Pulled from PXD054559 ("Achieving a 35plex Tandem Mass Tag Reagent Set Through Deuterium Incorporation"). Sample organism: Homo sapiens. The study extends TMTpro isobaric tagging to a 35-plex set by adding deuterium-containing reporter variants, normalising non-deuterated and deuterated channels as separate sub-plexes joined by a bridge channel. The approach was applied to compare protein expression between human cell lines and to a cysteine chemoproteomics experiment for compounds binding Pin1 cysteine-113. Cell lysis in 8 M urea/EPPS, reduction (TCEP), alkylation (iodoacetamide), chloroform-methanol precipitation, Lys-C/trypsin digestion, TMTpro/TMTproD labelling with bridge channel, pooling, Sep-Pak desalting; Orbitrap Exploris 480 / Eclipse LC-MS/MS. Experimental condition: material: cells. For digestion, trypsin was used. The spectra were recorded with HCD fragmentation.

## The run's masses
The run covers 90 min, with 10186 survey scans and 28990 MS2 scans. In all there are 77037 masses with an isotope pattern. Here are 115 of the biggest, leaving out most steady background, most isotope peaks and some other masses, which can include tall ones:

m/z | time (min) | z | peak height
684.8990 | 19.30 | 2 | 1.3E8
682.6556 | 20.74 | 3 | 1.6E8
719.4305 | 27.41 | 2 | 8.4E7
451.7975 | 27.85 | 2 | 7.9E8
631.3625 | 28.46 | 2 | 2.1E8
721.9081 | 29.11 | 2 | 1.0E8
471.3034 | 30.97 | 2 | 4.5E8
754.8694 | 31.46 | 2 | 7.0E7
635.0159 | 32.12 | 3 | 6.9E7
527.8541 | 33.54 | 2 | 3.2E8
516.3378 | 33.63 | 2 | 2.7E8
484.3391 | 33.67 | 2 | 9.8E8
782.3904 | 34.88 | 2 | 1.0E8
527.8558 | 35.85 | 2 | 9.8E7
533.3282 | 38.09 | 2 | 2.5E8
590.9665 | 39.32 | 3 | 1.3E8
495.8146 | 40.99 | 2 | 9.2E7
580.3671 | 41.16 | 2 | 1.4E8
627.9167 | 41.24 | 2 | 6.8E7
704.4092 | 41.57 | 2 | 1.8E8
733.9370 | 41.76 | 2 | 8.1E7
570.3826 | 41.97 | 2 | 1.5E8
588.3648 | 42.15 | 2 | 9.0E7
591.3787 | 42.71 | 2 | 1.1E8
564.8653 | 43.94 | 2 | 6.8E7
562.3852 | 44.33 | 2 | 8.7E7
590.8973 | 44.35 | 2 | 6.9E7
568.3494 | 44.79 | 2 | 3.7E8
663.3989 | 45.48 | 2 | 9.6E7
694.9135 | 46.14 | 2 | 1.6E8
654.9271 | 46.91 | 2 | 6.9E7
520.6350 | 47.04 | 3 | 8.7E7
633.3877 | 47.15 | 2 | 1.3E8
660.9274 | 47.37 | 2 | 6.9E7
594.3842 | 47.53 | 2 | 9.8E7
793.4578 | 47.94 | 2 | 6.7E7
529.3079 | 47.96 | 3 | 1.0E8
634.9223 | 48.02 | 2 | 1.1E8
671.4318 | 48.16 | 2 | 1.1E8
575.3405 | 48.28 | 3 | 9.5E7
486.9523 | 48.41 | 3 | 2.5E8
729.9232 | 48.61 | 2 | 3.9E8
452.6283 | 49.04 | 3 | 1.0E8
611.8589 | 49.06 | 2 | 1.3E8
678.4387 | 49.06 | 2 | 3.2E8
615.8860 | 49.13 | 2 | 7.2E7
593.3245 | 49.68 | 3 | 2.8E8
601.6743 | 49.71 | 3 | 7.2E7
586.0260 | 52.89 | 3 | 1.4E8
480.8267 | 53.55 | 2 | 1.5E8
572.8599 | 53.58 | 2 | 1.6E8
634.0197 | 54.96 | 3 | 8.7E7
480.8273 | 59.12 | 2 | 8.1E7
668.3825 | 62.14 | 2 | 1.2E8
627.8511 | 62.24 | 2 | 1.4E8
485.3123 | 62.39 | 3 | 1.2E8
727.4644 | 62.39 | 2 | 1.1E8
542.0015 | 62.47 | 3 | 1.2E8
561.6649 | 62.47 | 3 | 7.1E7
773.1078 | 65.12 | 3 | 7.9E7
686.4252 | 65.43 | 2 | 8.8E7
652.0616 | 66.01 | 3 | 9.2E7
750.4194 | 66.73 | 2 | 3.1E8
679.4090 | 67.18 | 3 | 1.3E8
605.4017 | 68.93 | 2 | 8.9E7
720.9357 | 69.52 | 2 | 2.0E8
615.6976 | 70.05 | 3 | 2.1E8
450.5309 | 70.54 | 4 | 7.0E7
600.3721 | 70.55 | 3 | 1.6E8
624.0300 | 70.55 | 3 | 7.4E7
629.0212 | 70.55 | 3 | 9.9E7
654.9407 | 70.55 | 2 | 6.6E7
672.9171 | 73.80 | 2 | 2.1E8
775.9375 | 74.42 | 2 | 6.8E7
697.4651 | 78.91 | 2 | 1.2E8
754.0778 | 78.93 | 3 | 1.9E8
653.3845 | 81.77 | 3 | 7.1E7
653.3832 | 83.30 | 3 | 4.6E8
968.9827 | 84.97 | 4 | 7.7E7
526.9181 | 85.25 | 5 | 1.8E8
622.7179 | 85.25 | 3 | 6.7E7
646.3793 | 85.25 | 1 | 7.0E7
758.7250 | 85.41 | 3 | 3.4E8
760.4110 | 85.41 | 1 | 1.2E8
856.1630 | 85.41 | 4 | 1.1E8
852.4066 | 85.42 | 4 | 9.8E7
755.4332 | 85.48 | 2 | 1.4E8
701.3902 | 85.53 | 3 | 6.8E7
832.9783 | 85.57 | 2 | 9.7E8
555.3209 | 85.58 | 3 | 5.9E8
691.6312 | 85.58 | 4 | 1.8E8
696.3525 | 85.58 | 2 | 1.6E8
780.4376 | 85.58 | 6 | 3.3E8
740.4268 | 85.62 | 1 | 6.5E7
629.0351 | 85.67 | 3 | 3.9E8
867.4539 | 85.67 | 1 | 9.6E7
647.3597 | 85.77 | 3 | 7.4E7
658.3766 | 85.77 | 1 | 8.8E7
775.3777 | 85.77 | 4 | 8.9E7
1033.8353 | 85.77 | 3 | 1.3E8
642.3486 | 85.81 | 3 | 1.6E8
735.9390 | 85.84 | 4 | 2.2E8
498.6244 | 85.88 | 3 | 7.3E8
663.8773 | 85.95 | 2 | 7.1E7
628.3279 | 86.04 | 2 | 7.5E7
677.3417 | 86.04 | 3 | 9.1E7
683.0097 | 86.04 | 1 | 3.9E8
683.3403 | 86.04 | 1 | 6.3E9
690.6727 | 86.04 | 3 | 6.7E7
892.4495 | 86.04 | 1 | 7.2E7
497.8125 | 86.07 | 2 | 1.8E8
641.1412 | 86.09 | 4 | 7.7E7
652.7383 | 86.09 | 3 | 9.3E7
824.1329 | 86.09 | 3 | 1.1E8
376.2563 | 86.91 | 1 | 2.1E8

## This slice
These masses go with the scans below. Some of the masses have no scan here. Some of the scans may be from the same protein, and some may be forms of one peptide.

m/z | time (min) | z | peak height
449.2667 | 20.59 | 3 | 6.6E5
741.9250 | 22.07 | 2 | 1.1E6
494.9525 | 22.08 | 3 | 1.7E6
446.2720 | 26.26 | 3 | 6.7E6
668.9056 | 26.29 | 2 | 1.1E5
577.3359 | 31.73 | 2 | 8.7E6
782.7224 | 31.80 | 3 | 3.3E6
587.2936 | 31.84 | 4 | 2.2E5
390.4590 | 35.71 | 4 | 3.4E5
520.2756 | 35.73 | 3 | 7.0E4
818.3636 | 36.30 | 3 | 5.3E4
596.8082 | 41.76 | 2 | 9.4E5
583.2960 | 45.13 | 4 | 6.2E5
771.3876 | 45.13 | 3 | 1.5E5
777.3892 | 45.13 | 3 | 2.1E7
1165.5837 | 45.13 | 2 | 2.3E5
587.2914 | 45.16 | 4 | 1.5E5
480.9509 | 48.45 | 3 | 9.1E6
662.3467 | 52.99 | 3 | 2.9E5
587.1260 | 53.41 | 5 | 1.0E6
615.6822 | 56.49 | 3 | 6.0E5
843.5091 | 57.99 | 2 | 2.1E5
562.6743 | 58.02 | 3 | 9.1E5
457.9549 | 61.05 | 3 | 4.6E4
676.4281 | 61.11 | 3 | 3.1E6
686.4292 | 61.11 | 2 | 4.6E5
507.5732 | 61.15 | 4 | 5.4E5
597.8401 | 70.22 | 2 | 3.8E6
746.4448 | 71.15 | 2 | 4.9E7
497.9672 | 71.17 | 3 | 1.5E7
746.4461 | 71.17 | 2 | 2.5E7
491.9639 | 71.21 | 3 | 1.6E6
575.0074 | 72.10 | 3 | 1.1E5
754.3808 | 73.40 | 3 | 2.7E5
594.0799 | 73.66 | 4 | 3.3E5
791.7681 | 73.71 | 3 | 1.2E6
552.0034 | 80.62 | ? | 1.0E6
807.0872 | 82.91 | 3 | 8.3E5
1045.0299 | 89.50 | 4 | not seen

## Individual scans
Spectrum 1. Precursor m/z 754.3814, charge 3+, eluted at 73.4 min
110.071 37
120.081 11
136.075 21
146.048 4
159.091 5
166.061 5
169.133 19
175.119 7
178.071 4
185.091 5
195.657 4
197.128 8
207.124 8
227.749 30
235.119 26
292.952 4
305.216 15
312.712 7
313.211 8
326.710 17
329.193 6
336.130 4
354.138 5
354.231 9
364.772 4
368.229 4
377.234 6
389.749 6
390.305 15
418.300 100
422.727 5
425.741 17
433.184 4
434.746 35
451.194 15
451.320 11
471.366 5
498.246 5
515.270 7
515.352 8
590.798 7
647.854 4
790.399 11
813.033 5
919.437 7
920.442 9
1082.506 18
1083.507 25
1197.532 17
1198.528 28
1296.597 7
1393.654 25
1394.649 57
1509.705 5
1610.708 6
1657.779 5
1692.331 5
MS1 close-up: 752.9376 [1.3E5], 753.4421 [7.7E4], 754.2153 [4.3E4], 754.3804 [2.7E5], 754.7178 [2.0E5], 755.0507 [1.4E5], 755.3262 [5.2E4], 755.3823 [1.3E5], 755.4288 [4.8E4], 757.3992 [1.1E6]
Putative peptide: [+304.2071]-IPHTDPVDYEFQWGPR 0.99
Fragment assignments:
H immonium	110.071
F immonium	120.081
Y immonium	136.075
W immonium	159.091
internal PV-CO	169.133
y1	175.119
internal PV	197.128
internal PH-CO	207.124
internal PH	235.119
whole tag	305.216
b3^2	326.710
y3	329.193
internal HTD-H2O	336.130
internal HTD	354.138
b4-H2O^2	368.229
b4^2	377.234
a1	390.305
b1	418.300
b5-H2O^2	425.741
b5^2	434.746
internal PHTD	451.194
y4-NH3	498.246
y4	515.270
b2	515.352
y6	790.399
y7	919.437
y8	1082.506
y9	1197.532
y10	1296.597
y11	1393.654

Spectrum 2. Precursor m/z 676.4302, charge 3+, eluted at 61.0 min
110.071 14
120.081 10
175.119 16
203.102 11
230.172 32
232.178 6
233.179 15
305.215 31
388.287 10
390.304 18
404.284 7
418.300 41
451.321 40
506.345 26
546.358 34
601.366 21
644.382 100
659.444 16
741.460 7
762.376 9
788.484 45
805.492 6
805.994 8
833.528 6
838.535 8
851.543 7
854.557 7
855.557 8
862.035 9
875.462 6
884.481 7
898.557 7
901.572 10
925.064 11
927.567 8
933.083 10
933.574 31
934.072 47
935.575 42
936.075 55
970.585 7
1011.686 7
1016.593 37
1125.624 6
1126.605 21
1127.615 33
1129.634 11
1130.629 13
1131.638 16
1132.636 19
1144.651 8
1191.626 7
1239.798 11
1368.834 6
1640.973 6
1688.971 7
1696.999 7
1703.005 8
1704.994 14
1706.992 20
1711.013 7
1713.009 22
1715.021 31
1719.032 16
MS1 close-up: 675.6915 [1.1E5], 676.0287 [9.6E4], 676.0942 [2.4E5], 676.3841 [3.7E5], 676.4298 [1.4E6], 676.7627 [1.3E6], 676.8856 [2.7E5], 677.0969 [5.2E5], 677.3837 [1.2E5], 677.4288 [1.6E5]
Putative peptide: [+304.2071]-LQLEIDQK[+304.2071]K[+304.2071] 0.99
Fragment assignments:
whole tag	305.215
a1	390.304
b1	418.300
y1	451.321
y3^2	506.345
b2	546.358
b3	659.444
y7^2	741.460
b4	788.484
y8^2	805.492
y8^2+i	805.994
b5	901.572
y3	1011.686
b6	1016.593
b7-NH3	1127.615
b7	1144.651
y5	1239.798
y6	1368.834

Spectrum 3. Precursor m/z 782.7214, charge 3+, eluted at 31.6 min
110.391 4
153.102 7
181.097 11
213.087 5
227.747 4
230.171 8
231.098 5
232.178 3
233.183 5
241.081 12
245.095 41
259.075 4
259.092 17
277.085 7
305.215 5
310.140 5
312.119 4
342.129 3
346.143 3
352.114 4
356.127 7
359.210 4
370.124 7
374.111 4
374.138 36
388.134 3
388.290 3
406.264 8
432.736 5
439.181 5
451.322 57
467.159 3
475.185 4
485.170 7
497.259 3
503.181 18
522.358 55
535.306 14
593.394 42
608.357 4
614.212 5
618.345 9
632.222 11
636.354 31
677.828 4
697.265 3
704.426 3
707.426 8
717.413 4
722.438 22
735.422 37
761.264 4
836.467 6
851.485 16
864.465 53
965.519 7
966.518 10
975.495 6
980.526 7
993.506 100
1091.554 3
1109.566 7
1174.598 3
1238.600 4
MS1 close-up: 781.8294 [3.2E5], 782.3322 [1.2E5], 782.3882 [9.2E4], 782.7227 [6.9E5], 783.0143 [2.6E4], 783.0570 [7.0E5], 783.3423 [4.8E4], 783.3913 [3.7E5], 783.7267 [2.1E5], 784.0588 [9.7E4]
Putative peptide: [+304.2071]-TETVEEPM[+15.9949]EEEEAAK[+304.2071] 0.99
Fragment assignments:
internal ET-H2O	213.087
internal ET	231.098
internal EE-H2O	241.081
internal PM[+15.9949]	245.095
internal M[+15.9949]E-H2O	259.075
internal EE	259.092
internal M[+15.9949]E	277.085
whole tag	305.215
internal EPM[+15.9949]-H2O	356.127
internal EEE-H2O	370.124
internal EPM[+15.9949]	374.138
internal EEE	388.134
b1	406.264
y1	451.322
internal EEPM[+15.9949]	503.181
y2	522.358
b2	535.306
y3	593.394
a3	608.357
b3-H2O	618.345
internal PM[+15.9949]EEE	632.222
b3	636.354
y4-H2O	704.426
a4	707.426
b4-H2O	717.413
y4	722.438
b4	735.422
internal PM[+15.9949]EEEE	761.264
a5	836.467
y5	851.485
b5	864.465
a6	965.519
b6-H2O	975.495
y6	980.526
b6	993.506
y7-H2O	1091.554
y7	1109.566
y8-H2O	1238.600

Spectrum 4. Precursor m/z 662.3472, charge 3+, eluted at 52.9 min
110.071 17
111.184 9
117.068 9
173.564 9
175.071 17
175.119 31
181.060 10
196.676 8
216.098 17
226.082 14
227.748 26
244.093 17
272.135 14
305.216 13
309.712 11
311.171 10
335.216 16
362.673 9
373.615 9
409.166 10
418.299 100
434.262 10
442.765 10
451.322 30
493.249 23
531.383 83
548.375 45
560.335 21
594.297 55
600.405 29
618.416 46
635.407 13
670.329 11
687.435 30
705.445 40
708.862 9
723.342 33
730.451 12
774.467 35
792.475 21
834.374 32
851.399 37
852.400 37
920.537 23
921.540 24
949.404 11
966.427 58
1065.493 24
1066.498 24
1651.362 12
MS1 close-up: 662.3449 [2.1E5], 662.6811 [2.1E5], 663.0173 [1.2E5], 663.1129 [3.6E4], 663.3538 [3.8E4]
Putative peptide: [+304.2071]-LISSSQVDQETGFNR 0.99
Fragment assignments:
internal SS	175.071
y1	175.119
internal SQ	216.098
internal DQ	244.093
y2-NH3	272.135
whole tag	305.216
b1	418.299
y4	493.249
b2	531.383
y5	594.297
b3-H2O	600.405
b3	618.416
b4-H2O	687.435
b4	705.445
y6	723.342
b5-H2O	774.467
b5	792.475
y7-NH3	834.374
y7	851.399
y7+i	852.400
b6	920.537
b6+i	921.540
y8-NH3	949.404
y8	966.427
y9	1065.493
y9+i	1066.498

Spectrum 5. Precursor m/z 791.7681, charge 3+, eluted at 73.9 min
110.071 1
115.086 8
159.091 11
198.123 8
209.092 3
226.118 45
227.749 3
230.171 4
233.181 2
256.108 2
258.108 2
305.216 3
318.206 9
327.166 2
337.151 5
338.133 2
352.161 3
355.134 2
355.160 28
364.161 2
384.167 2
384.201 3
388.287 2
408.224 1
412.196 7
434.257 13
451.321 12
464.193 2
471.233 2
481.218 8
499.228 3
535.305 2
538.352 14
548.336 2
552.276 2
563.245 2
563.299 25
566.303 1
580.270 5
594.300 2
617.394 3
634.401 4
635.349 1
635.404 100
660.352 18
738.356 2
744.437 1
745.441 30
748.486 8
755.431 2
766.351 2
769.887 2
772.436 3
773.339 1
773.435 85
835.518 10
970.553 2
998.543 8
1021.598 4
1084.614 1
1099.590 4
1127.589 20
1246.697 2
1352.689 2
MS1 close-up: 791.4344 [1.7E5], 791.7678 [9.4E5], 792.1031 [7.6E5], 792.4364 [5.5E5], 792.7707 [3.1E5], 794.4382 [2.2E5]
Putative peptide: [+304.2071]-EEPIPQEPQWSLPSK[+304.2071] 0.99
Fragment assignments:
W immonium	159.091
internal PQ-CO	198.123
internal PQ	226.118
internal QE	258.108
whole tag	305.216
y3^2	318.206
internal PQE-H2O	337.151
internal PQE	355.160
internal PQW	412.196
b1	434.257
y1	451.321
internal PQWS	499.228
a2	535.305
y2	538.352
b2	563.299
internal PQEPQ	580.270
y3-H2O	617.394
y3	635.404
b3	660.352
a4	745.441
y4	748.486
b4-H2O	755.431
internal PQEPQW	766.351
b4	773.435
y5	835.518
a6	970.553
b6	998.543
y6	1021.598
a7	1099.590
b7	1127.589
b9	1352.689

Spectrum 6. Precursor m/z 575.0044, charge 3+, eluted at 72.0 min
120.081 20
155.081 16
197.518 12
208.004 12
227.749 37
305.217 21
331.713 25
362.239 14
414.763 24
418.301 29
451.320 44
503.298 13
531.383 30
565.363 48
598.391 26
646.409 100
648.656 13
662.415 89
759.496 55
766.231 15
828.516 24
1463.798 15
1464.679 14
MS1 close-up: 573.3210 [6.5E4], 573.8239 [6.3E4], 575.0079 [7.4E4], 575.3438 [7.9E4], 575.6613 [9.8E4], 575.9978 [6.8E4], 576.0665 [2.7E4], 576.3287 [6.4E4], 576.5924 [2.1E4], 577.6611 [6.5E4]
Putative peptide: [+304.2071]-ILDLC[+57.0215]AAPGGK[+304.2071] 0.90
Fragment assignments:
internal PG	155.081
whole tag	305.217
y4^2	331.713
b1	418.301
y1	451.320
b2	531.383
y3	565.363
b3	646.409
y4	662.415
b4	759.496

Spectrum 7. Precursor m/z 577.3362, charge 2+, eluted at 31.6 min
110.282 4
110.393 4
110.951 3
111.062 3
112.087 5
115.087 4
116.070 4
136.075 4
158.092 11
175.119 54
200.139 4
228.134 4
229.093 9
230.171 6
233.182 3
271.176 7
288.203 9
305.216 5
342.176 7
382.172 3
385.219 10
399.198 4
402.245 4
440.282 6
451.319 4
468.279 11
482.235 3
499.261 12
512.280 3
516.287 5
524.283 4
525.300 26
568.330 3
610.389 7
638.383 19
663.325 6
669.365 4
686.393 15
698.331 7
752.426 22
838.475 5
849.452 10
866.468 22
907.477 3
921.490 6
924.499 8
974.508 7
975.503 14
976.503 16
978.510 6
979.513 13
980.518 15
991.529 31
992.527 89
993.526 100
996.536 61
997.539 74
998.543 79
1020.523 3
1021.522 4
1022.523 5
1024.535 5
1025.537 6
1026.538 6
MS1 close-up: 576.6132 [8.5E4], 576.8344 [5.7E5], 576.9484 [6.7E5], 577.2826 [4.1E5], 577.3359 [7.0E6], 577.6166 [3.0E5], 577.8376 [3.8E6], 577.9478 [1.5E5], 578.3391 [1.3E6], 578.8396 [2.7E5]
Putative peptide: [+304.2071]-YGINNIR 0.99
Fragment assignments:
R-NH3 immonium	112.087
Y immonium	136.075
y1-NH3	158.092
y1	175.119
y2-NH3	271.176
y2	288.203
whole tag	305.216
internal INN	342.176
y3-NH3	385.219
internal GINN	399.198
y3	402.245
a1	440.282
b1	468.279
y4-NH3	499.261
y4	516.287
b2	525.300
prec-H2O^2	568.330
a3	610.389
b3	638.383
y6-NH3	669.365
y6	686.393
b4	752.426
a5	838.475
b5	866.468

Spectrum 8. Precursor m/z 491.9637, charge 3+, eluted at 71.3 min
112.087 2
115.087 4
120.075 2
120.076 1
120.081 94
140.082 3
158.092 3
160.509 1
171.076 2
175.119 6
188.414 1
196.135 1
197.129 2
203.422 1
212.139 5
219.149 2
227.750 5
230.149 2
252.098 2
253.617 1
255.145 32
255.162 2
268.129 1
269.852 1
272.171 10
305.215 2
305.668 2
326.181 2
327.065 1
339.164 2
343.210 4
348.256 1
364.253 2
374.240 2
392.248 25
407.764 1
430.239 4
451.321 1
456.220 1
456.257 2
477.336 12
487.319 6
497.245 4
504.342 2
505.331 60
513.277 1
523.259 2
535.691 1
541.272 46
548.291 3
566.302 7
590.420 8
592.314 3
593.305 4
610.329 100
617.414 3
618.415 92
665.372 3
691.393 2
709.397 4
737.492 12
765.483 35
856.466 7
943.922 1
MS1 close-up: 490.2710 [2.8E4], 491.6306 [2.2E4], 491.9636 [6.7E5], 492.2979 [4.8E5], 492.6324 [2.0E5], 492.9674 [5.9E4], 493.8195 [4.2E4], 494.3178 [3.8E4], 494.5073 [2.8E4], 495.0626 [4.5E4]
Putative peptide: [+304.2071]-SILFVPT[-18.0106]SAPR 0.85; else something unlisted 0.15
Fragment assignments:
R-NH3 immonium	112.087
F immonium	120.081
y1-NH3	158.092
internal T[-18.0106]S	171.076
y1	175.119
internal VP	197.129
y2-NH3	255.145
internal PT[-18.0106]S	268.129
y2	272.171
whole tag	305.215
y6^2	305.668
y3-NH3	326.181
internal PT[-18.0106]SA	339.164
y3	343.210
a1	364.253
b1	392.248
y4	430.239
a2	477.336
b2-H2O	487.319
b2	505.331
y5	513.277
a3	590.420
y6-H2O	592.314
y6-NH3	593.305
y6	610.329
b3	618.415
y7-H2O	691.393
y7	709.397
a4	737.492
b4	765.483
y8	856.466

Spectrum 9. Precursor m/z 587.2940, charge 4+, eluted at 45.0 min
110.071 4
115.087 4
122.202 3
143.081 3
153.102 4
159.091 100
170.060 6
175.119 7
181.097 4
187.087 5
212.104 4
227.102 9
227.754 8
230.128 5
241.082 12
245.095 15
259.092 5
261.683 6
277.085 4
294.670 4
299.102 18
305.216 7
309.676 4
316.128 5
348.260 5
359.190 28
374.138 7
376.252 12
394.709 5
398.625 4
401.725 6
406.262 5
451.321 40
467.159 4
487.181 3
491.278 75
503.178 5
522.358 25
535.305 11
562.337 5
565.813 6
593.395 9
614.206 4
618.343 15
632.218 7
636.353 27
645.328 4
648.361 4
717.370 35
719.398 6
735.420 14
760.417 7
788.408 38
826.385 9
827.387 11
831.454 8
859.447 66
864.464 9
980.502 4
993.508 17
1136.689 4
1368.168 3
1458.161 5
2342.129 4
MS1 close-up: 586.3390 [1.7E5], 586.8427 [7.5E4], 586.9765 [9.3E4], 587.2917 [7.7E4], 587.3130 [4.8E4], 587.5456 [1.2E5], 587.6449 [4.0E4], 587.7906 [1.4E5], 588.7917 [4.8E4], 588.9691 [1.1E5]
Same neutral mass as scan 3, in a different charge state, but 13 min later. Shared peaks include that scan's b2, b3, b4, b5, b6, y1, y2 and y3.
Putative peptide: [+304.2071]-TETVEEPM[+15.9949]EEEEAAK[+304.2071] 0.99
Fragment assignments:
y2^2	261.683
whole tag	305.216
internal EPM[+15.9949]	374.138
b1	406.262
y1	451.321
internal EEPM[+15.9949]	503.178
y2	522.358
b2	535.305
y3	593.395
b3-H2O	618.343
b3	636.353
b4	735.420
b5	864.464
b6	993.508

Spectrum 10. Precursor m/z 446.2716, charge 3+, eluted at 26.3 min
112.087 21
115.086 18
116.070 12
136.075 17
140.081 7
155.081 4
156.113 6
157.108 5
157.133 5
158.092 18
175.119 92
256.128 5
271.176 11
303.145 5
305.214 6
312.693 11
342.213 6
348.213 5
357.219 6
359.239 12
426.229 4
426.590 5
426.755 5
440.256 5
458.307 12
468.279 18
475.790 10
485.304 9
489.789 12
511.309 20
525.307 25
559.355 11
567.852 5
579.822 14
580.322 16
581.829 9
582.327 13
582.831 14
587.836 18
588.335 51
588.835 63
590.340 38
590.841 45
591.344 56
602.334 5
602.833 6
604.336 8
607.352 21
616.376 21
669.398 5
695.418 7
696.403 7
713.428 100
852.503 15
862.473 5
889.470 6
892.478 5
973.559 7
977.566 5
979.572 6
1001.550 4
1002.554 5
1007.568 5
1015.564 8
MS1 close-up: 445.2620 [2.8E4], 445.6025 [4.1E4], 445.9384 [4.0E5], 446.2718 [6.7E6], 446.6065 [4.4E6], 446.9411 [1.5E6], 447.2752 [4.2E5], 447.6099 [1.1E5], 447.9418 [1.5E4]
Putative peptide: [+304.2071]-YRPGTVALR 0.99
Fragment assignments:
R-NH3 immonium	112.087
Y immonium	136.075
internal PG	155.081
y1-H2O	157.108
y1-NH3	158.092
y1	175.119
internal PGT	256.128
y2-NH3	271.176
whole tag	305.214
b2^2	312.693
y3-NH3	342.213
y7-H2O^2	348.213
y7^2	357.219
y3	359.239
y8-NH3^2	426.755
b5^2	440.256
y4	458.307
b1	468.279
b6^2	489.789
b7^2	525.307
y5	559.355
b2-NH3	607.352
y6	616.376
y7-H2O	695.418
y7-NH3	696.403
y7	713.428
y8-NH3	852.503
b5-NH3	862.473

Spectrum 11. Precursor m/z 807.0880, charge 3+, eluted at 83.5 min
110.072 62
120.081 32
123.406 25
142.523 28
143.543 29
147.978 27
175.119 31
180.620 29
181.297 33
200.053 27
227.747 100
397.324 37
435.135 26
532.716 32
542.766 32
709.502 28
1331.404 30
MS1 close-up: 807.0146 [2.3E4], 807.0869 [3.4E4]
Putative peptide: unassigned

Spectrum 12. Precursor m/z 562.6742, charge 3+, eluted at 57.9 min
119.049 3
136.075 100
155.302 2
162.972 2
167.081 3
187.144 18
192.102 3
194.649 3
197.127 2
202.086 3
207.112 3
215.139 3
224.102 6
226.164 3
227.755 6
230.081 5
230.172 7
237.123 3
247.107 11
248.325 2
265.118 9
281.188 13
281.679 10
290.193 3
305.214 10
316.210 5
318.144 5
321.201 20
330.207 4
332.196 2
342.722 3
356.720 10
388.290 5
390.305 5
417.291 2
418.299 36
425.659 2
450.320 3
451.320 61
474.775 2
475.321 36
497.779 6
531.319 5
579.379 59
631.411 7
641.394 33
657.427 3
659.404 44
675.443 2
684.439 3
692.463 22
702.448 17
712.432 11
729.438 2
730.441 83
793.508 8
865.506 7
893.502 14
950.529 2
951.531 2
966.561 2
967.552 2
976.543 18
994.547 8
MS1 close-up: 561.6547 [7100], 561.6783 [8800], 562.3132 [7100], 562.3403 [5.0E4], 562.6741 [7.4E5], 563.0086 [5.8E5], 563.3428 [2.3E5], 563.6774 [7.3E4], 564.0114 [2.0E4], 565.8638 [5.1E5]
Putative peptide: [+304.2071]-LGPSAYTLQK[+304.2071] 0.99
Fragment assignments:
Y immonium	136.075
internal TL-CO	187.144
internal TL-H2O	197.127
internal TL	215.139
y1^2	226.164
internal YT-CO	237.123
internal YT-H2O	247.107
internal YT	265.118
y2-NH3^2	281.679
y2^2	290.193
whole tag	305.214
a1	390.305
b1	418.299
y1	451.320
b2	475.321
y2	579.379
a4	631.411
b4-H2O	641.394
b4	659.404
y3-NH3	675.443
y3	692.463
a5	702.448
b5-H2O	712.432
b5	730.441
y4	793.508
a6	865.506
b6	893.502
a7	966.561
b7-H2O	976.543
b7	994.547

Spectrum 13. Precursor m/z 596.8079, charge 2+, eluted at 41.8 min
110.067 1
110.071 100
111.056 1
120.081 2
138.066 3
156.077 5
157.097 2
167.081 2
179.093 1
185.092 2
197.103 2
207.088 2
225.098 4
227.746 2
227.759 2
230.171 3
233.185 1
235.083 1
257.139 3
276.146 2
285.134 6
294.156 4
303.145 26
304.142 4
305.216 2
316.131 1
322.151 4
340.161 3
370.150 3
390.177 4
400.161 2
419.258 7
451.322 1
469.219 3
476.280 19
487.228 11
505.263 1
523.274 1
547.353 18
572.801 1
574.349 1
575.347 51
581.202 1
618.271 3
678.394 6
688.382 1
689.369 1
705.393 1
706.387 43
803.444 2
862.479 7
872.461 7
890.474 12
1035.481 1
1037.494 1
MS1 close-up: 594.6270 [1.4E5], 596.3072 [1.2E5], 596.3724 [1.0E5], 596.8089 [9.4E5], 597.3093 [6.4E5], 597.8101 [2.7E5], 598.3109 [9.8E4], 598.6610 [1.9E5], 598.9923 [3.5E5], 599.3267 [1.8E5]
Putative peptide: [+304.2071]-NGVMPSHF 0.99
Fragment assignments:
H immonium	110.071
F immonium	120.081
internal GV	157.097
internal PS-H2O	167.081
internal PS	185.092
internal SH-CO	197.103
internal SH-H2O	207.088
internal SH	225.098
y2-H2O	285.134
y2	303.145
internal PSH-H2O	304.142
whole tag	305.216
internal MPS	316.131
internal PSH	322.151
y3	390.177
b1	419.258
y4-H2O	469.219
b2	476.280
y4	487.228
b7-H2O^2	505.263
a3	547.353
b3	575.347
y5	618.271
a4	678.394
b4-H2O	688.382
b4	706.387
b5	803.444
a6	862.479
b6-H2O	872.461
b6	890.474

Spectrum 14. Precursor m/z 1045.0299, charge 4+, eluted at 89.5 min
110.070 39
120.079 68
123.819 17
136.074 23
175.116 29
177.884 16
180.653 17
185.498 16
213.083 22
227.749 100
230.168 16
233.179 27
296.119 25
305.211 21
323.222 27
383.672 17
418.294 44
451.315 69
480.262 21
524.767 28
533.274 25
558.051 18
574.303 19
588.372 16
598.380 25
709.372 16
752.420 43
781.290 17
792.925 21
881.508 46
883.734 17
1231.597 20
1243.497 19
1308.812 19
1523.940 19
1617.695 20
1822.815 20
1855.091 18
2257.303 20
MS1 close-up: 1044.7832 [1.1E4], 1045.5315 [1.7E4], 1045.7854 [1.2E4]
Putative peptide: no reliable match

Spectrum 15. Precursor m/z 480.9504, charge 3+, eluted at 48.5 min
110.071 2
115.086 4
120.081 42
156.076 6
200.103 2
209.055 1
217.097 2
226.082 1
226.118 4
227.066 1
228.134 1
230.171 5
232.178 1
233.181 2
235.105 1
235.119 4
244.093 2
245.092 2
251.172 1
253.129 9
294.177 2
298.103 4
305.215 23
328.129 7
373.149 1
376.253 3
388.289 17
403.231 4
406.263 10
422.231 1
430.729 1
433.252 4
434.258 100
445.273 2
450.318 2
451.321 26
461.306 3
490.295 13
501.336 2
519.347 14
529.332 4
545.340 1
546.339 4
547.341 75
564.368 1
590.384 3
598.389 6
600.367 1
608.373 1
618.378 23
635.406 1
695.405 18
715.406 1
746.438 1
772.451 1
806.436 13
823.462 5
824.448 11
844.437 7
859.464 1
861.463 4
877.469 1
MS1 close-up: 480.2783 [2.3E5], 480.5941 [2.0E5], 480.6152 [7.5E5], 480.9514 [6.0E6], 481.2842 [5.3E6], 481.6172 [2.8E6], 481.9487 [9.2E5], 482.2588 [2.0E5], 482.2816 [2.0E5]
Putative peptide: [+304.2071]-EIAQD[-18.0106]FK[+304.2071] 0.90
Fragment assignments:
F immonium	120.081
internal AQ	200.103
internal D[-18.0106]F-CO	217.097
internal QD[-18.0106]	226.082
internal D[-18.0106]F	245.092
whole tag	305.215
internal QD[-18.0106]F	373.149
y4-H2O^2	403.231
a1	406.263
b1	434.258
y1	451.321
a2	519.347
b2-H2O	529.332
b2	547.341
a3	590.384
y2	598.389
b3-H2O	600.367
b3	618.378
y3	695.405
b4	746.438
y4-NH3	806.436
y4	823.462
y5-NH3	877.469

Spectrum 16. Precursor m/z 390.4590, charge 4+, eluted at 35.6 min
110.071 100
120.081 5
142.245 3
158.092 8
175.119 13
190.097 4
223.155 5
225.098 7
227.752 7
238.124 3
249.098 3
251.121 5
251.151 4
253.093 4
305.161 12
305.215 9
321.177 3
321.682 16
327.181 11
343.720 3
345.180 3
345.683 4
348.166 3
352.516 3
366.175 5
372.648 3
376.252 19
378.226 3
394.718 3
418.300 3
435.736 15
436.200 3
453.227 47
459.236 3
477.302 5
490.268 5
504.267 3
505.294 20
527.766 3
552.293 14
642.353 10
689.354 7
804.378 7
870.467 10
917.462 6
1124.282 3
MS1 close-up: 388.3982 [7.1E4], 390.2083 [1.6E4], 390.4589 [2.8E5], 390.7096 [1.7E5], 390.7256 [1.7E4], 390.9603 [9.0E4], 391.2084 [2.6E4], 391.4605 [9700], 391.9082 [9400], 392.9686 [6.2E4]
Putative peptide: [+304.2071]-AEHLDHVMFR 0.99
Fragment assignments:
H immonium	110.071
F immonium	120.081
y1-NH3	158.092
y1	175.119
internal HL-CO	223.155
internal DH-CO	225.098
internal HL	251.151
internal DH	253.093
y2-NH3	305.161
whole tag	305.215
b3^2	321.682
y5^2	345.180
internal HLD	366.175
b1	376.252
b4^2	378.226
b5^2	435.736
y3-NH3	436.200
y3	453.227
y7^2	459.236
a2	477.302
b6^2	504.267
b2	505.294
y8^2	527.766
y4	552.293
b3	642.353
y5	689.354
y6	804.378
b5	870.467
y7	917.462

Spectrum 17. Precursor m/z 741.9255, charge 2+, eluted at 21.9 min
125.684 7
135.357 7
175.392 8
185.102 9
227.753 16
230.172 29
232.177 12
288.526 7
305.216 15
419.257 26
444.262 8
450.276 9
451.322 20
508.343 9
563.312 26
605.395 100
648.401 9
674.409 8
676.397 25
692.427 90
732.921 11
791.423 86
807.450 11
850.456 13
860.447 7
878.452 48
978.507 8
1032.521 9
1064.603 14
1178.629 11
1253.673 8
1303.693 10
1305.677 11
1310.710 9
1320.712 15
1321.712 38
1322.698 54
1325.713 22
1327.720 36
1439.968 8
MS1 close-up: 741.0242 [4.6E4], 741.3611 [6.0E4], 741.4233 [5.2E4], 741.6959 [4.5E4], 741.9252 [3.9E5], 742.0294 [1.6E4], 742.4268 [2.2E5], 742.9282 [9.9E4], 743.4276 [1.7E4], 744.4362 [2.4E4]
Putative peptide: [+304.2071]-NGSLDSPGK[+304.2071] 0.99
Fragment assignments:
whole tag	305.216
b1	419.257
y1	451.322
y2	508.343
b3	563.312
y3	605.395
a4	648.401
y4-H2O	674.409
b4	676.397
y4	692.427
prec-H2O^2	732.921
b5	791.423
y5	807.450
a6	850.456
b6-H2O	860.447
b6	878.452
b8	1032.521
y8	1064.603

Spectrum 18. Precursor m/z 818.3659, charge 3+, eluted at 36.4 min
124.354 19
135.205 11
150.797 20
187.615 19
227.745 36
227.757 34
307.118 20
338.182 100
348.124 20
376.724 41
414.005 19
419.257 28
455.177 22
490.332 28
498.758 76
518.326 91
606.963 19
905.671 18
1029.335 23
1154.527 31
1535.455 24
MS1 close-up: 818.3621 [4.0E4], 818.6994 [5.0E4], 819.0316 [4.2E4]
Putative peptide: [+304.2071]-NVPHEDIC[+57.0215]EDSDIDGDYR 0.90
Fragment assignments:
y2	338.182
b4^2	376.724
b1	419.257
a2	490.332
b6^2	498.758
b2	518.326

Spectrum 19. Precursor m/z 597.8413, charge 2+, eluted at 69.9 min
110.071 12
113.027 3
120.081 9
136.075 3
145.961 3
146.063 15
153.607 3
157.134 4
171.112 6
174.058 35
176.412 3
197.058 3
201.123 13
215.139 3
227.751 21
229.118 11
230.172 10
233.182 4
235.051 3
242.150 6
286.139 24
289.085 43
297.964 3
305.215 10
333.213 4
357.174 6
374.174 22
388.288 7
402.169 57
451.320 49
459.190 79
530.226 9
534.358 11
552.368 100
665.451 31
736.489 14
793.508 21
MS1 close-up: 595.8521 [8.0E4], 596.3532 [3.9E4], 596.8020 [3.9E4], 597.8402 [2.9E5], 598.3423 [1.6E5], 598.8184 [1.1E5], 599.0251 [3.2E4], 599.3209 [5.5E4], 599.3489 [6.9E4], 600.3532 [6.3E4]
Putative peptide: [+42.0106]-MDLGAITK[+304.2071] 0.99
Fragment assignments:
a1	146.063
internal LG	171.112
b1	174.058
internal DL-CO	201.123
internal IT	215.139
internal DL	229.118
internal LGA	242.150
internal DLG	286.139
b2	289.085
whole tag	305.215
internal DLGA	357.174
a3	374.174
b3	402.169
y1	451.320
b4	459.190
b5	530.226
y2-H2O	534.358
y2	552.368
y3	665.451
y4	736.489
y5	793.508

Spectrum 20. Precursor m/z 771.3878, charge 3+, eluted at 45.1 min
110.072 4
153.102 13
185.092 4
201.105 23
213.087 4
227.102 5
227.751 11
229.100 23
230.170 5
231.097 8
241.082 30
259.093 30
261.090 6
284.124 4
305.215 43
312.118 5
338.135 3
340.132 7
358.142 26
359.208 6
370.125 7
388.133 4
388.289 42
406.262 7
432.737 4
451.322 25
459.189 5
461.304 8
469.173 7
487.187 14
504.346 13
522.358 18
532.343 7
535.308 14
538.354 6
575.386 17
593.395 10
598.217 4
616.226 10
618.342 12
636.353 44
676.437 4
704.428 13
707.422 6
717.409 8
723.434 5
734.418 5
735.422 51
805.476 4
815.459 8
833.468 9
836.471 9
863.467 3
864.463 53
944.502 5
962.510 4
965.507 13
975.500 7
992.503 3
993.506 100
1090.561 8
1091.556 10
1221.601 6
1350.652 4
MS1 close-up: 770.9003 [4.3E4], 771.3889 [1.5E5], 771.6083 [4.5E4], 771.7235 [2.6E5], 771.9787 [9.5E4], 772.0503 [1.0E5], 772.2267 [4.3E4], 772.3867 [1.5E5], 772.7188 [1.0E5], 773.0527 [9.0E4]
Against scan 3, this peptide measures about 34.00 Da lighter. Recurring here: that scan's b2, b3, b4, b5, b6, y1, y2 and y3.
Putative peptide: [+304.2071]-TETVEEPMEEEE[-18.0106]AAK[+304.2071] 0.75; else [+304.2071]-TETVEEPMEEE[-18.0106]EAAK[+304.2071] 0.10; else something unlisted 0.15
The fragments leave the site open.
Fragment assignments (top candidate):
internal PM-CO	201.105
internal EE[-18.0106]-CO	213.087
internal EP	227.102
internal PM	229.100
internal ET	231.097
internal EE[-18.0106]	241.082
internal EE	259.093
internal ME	261.090
whole tag	305.215
internal EE[-18.0106]A	312.118
internal EPM-H2O	340.132
internal EPM	358.142
internal EEE[-18.0106]	370.125
internal EEE	388.133
b1	406.262
y1	451.322
internal EEPM	487.187
y2-H2O	504.346
y2	522.358
b2	535.308
y3-H2O	575.386
y3	593.395
internal PMEEE	616.226
b3-H2O	618.342
b3	636.353
y4	704.428
a4	707.422
b4-H2O	717.409
b4	735.422
y5-H2O	815.459
y5	833.468
a5	836.471
b5	864.463
y6-H2O	944.502
y6	962.510
a6	965.507
b6-H2O	975.500
b6	993.506
b7	1090.561
y7	1091.556
b8	1221.601
b9	1350.652

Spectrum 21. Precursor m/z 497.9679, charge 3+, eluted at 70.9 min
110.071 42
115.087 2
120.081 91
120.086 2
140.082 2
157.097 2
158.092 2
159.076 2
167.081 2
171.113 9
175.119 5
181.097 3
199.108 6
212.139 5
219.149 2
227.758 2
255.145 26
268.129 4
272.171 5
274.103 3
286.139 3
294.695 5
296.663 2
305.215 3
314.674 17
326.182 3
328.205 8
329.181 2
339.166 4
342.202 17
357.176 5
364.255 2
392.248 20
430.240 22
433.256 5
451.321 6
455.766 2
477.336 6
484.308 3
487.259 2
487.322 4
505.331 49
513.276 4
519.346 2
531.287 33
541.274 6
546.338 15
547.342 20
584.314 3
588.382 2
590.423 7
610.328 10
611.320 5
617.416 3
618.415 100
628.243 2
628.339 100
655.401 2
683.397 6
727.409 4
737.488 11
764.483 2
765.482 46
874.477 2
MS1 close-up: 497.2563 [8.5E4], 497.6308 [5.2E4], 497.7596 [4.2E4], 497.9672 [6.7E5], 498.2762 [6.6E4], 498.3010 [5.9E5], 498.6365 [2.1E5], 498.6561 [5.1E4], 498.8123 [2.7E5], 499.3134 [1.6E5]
Compared with scan 8, this peptide measures about 18.01 Da heavier. Recurring here: scan 8's b1, b2, b3, b4, y1, y2 and y4. Shifted by that mass, divided by the ion's charge: that scan's y5 to 531.287, y6 to 628.339, y6^2 to 314.674, y7 to 727.409, y8 to 874.477.
Putative peptide: [+304.2071]-SILFVPTSAPR 0.99
Fragment assignments:
F immonium	120.081
y1-NH3	158.092
internal SA	159.076
internal PT-CO	171.113
y1	175.119
internal PT-H2O	181.097
internal PT	199.108
y2-NH3	255.145
internal PTS-H2O	268.129
y2	272.171
internal PTS	286.139
whole tag	305.215
y6^2	314.674
y3-NH3	326.182
internal PTSA	357.176
a1	364.255
b1	392.248
y4	430.240
a2	477.336
b2-H2O	487.322
b2	505.331
y5-H2O	513.276
y5	531.287
a3	590.423
y6-H2O	610.328
y6-NH3	611.320
b3	618.415
y6	628.339
y7	727.409
a4	737.488
b4	765.482
y8	874.477

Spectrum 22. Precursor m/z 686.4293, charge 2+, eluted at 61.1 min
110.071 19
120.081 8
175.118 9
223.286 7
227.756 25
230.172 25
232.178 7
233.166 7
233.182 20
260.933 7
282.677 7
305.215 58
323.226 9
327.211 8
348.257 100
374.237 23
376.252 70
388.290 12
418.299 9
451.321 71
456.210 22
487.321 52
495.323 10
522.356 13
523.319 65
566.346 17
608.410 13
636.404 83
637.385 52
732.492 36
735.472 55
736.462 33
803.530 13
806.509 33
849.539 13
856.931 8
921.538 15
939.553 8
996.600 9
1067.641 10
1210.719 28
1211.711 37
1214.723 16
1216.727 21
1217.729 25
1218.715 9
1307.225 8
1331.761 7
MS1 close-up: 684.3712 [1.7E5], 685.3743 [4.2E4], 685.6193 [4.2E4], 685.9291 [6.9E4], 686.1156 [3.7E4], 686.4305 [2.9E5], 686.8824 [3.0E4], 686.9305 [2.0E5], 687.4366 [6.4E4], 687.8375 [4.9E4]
Putative peptide: [+304.2071]-AFLVADK[+304.2071] 0.99
Fragment assignments:
F immonium	120.081
whole tag	305.215
a1	348.257
b1	376.252
y1	451.321
a2	495.323
b2	523.319
y2	566.346
a3	608.410
b3	636.404
y3	637.385
b4	735.472
y4	736.462
b5	806.509
y5	849.539
b6	921.538
y6	996.600

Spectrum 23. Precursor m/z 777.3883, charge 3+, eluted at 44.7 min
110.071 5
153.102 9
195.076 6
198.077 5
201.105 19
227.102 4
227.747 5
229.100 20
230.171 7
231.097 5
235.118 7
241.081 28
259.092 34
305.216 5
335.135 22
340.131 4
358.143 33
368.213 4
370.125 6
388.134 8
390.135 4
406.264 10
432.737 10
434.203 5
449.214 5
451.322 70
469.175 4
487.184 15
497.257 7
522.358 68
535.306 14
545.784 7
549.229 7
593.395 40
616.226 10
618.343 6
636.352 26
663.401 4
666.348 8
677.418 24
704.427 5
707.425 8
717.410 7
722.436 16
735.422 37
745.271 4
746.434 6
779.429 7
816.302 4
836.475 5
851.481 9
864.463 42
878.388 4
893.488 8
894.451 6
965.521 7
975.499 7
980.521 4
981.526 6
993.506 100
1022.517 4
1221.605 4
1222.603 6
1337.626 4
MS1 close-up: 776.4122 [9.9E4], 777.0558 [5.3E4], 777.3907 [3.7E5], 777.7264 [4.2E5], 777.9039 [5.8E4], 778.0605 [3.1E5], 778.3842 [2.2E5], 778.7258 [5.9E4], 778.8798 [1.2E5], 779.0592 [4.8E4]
Against scan 3, the neutral mass is about 16.00 Da lighter. Recurring here: scan 3's b5, b6, y1, y2, y3, y4, y5 and y6.
Putative peptide: [+304.2071]-TETVEEPMEEEEAAK[+304.2071] 0.99
Fragment assignments:
internal PM-CO	201.105
internal EP	227.102
internal PM	229.100
internal ET	231.097
internal EE-H2O	241.081
internal EE	259.092
whole tag	305.216
internal EPM-H2O	340.131
internal EPM	358.143
internal EEE-H2O	370.125
internal EEE	388.134
internal MEE	390.135
b1	406.264
y1	451.322
internal EEPM	487.184
y2	522.358
b2	535.306
y3	593.395
internal PMEEE	616.226
b3-H2O	618.343
b3	636.352
y4-H2O	704.427
a4	707.425
b4-H2O	717.410
y4	722.436
b4	735.422
internal PMEEEE	745.271
a5	836.475
y5	851.481
b5	864.463
b6-H2O	975.499
y6	980.521
b6	993.506
b8	1221.605
y8-H2O	1222.603

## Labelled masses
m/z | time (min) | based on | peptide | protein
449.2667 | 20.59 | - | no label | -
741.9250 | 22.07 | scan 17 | [+304.2071]-NGSLDSPGK[+304.2071] | NUDC
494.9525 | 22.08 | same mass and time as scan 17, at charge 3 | [+304.2071]-NGSLDSPGK[+304.2071] | NUDC
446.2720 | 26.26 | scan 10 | [+304.2071]-YRPGTVALR | H3-3A (or a close relative)
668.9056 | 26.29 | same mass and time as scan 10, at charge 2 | [+304.2071]-YRPGTVALR | H3-3A (or a close relative)
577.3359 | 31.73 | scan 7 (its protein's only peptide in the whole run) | [+304.2071]-YGINNIR | FARSA (rests on one peptide)
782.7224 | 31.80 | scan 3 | [+304.2071]-TETVEEPM[+15.9949]EEEEAAK[+304.2071] | HSP90B1
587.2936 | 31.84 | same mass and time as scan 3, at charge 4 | [+304.2071]-TETVEEPM[+15.9949]EEEEAAK[+304.2071] | HSP90B1
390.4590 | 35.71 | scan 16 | [+304.2071]-AEHLDHVMFR | PGM3
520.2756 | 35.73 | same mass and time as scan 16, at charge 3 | [+304.2071]-AEHLDHVMFR | PGM3
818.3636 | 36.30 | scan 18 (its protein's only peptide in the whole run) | [+304.2071]-NVPHEDIC[+57.0215]EDSDIDGDYR | KPNA4 (rests on one peptide)
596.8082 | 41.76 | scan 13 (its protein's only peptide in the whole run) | [+304.2071]-NGVMPSHF | RPS19 (rests on one peptide)
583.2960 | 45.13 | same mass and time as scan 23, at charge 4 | [+304.2071]-TETVEEPMEEEEAAK[+304.2071] | HSP90B1
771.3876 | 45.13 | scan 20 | [+304.2071]-TETVEEPMEEEE[-18.0106]AAK[+304.2071] (site uncertain) | HSP90B1
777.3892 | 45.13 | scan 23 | [+304.2071]-TETVEEPMEEEEAAK[+304.2071] | HSP90B1
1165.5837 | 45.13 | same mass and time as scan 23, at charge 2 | [+304.2071]-TETVEEPMEEEEAAK[+304.2071] | HSP90B1
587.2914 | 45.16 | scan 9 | [+304.2071]-TETVEEPM[+15.9949]EEEEAAK[+304.2071] | HSP90B1
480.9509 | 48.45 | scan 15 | [+304.2071]-EIAQD[-18.0106]FK[+304.2071] | H3-3A (or a close relative)
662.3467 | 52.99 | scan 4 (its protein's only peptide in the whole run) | [+304.2071]-LISSSQVDQETGFNR | PJA2 (rests on one peptide)
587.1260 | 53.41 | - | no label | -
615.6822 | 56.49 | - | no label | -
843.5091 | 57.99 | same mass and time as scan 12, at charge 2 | [+304.2071]-LGPSAYTLQK[+304.2071] | TRMU
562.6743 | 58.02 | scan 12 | [+304.2071]-LGPSAYTLQK[+304.2071] | TRMU
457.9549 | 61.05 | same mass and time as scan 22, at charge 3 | [+304.2071]-AFLVADK[+304.2071] | HSP90B1
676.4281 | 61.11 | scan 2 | [+304.2071]-LQLEIDQK[+304.2071]K[+304.2071] | NUDC
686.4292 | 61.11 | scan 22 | [+304.2071]-AFLVADK[+304.2071] | HSP90B1
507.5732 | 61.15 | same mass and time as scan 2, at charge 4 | [+304.2071]-LQLEIDQK[+304.2071]K[+304.2071] | NUDC
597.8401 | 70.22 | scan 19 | [+42.0106]-MDLGAITK[+304.2071] | PGM3
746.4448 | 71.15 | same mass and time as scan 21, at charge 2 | [+304.2071]-SILFVPTSAPR | HSP90B1
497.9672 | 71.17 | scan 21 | [+304.2071]-SILFVPTSAPR | HSP90B1
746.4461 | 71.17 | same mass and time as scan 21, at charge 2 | [+304.2071]-SILFVPTSAPR | HSP90B1
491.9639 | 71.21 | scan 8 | [+304.2071]-SILFVPT[-18.0106]SAPR | HSP90B1
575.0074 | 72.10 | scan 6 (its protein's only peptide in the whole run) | [+304.2071]-ILDLC[+57.0215]AAPGGK[+304.2071] | NSUN6 (rests on one peptide)
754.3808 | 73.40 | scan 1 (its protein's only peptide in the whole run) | [+304.2071]-IPHTDPVDYEFQWGPR | NSMCE3 (rests on one peptide)
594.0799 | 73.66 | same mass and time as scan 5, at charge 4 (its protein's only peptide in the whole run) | [+304.2071]-EEPIPQEPQWSLPSK[+304.2071] | MAP7D1 (rests on one peptide)
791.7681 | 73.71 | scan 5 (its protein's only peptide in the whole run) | [+304.2071]-EEPIPQEPQWSLPSK[+304.2071] | MAP7D1 (rests on one peptide)
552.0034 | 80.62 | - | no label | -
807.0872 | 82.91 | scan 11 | no label | -
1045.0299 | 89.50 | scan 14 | no label | -

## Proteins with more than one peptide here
- Scans 2 and 17: 2 peptides of Nuclear migration protein nudC (NUDC, Q9Y266). These scans cover residues 115-123 and 134-142 of its 331 residues.
- Scans 3, 8, 9, 20, 21, 22 and 23: 3 peptides of Endoplasmin (HSP90B1, P14625). These scans cover residues 202-208, 286-300 and 385-395 of its 803 residues.
- Scans 10 and 15: 2 peptides of Histone H3.3 (H3-3A, P84243). These scans cover residues 42-50 and 74-80 of its 136 residues. Each could also come from a close relative.
- Scans 16 and 19: 2 peptides of Phosphoacetylglucosamine mutase (PGM3, O95394). These scans cover residues 1-8 and 32-41 of its 542 residues.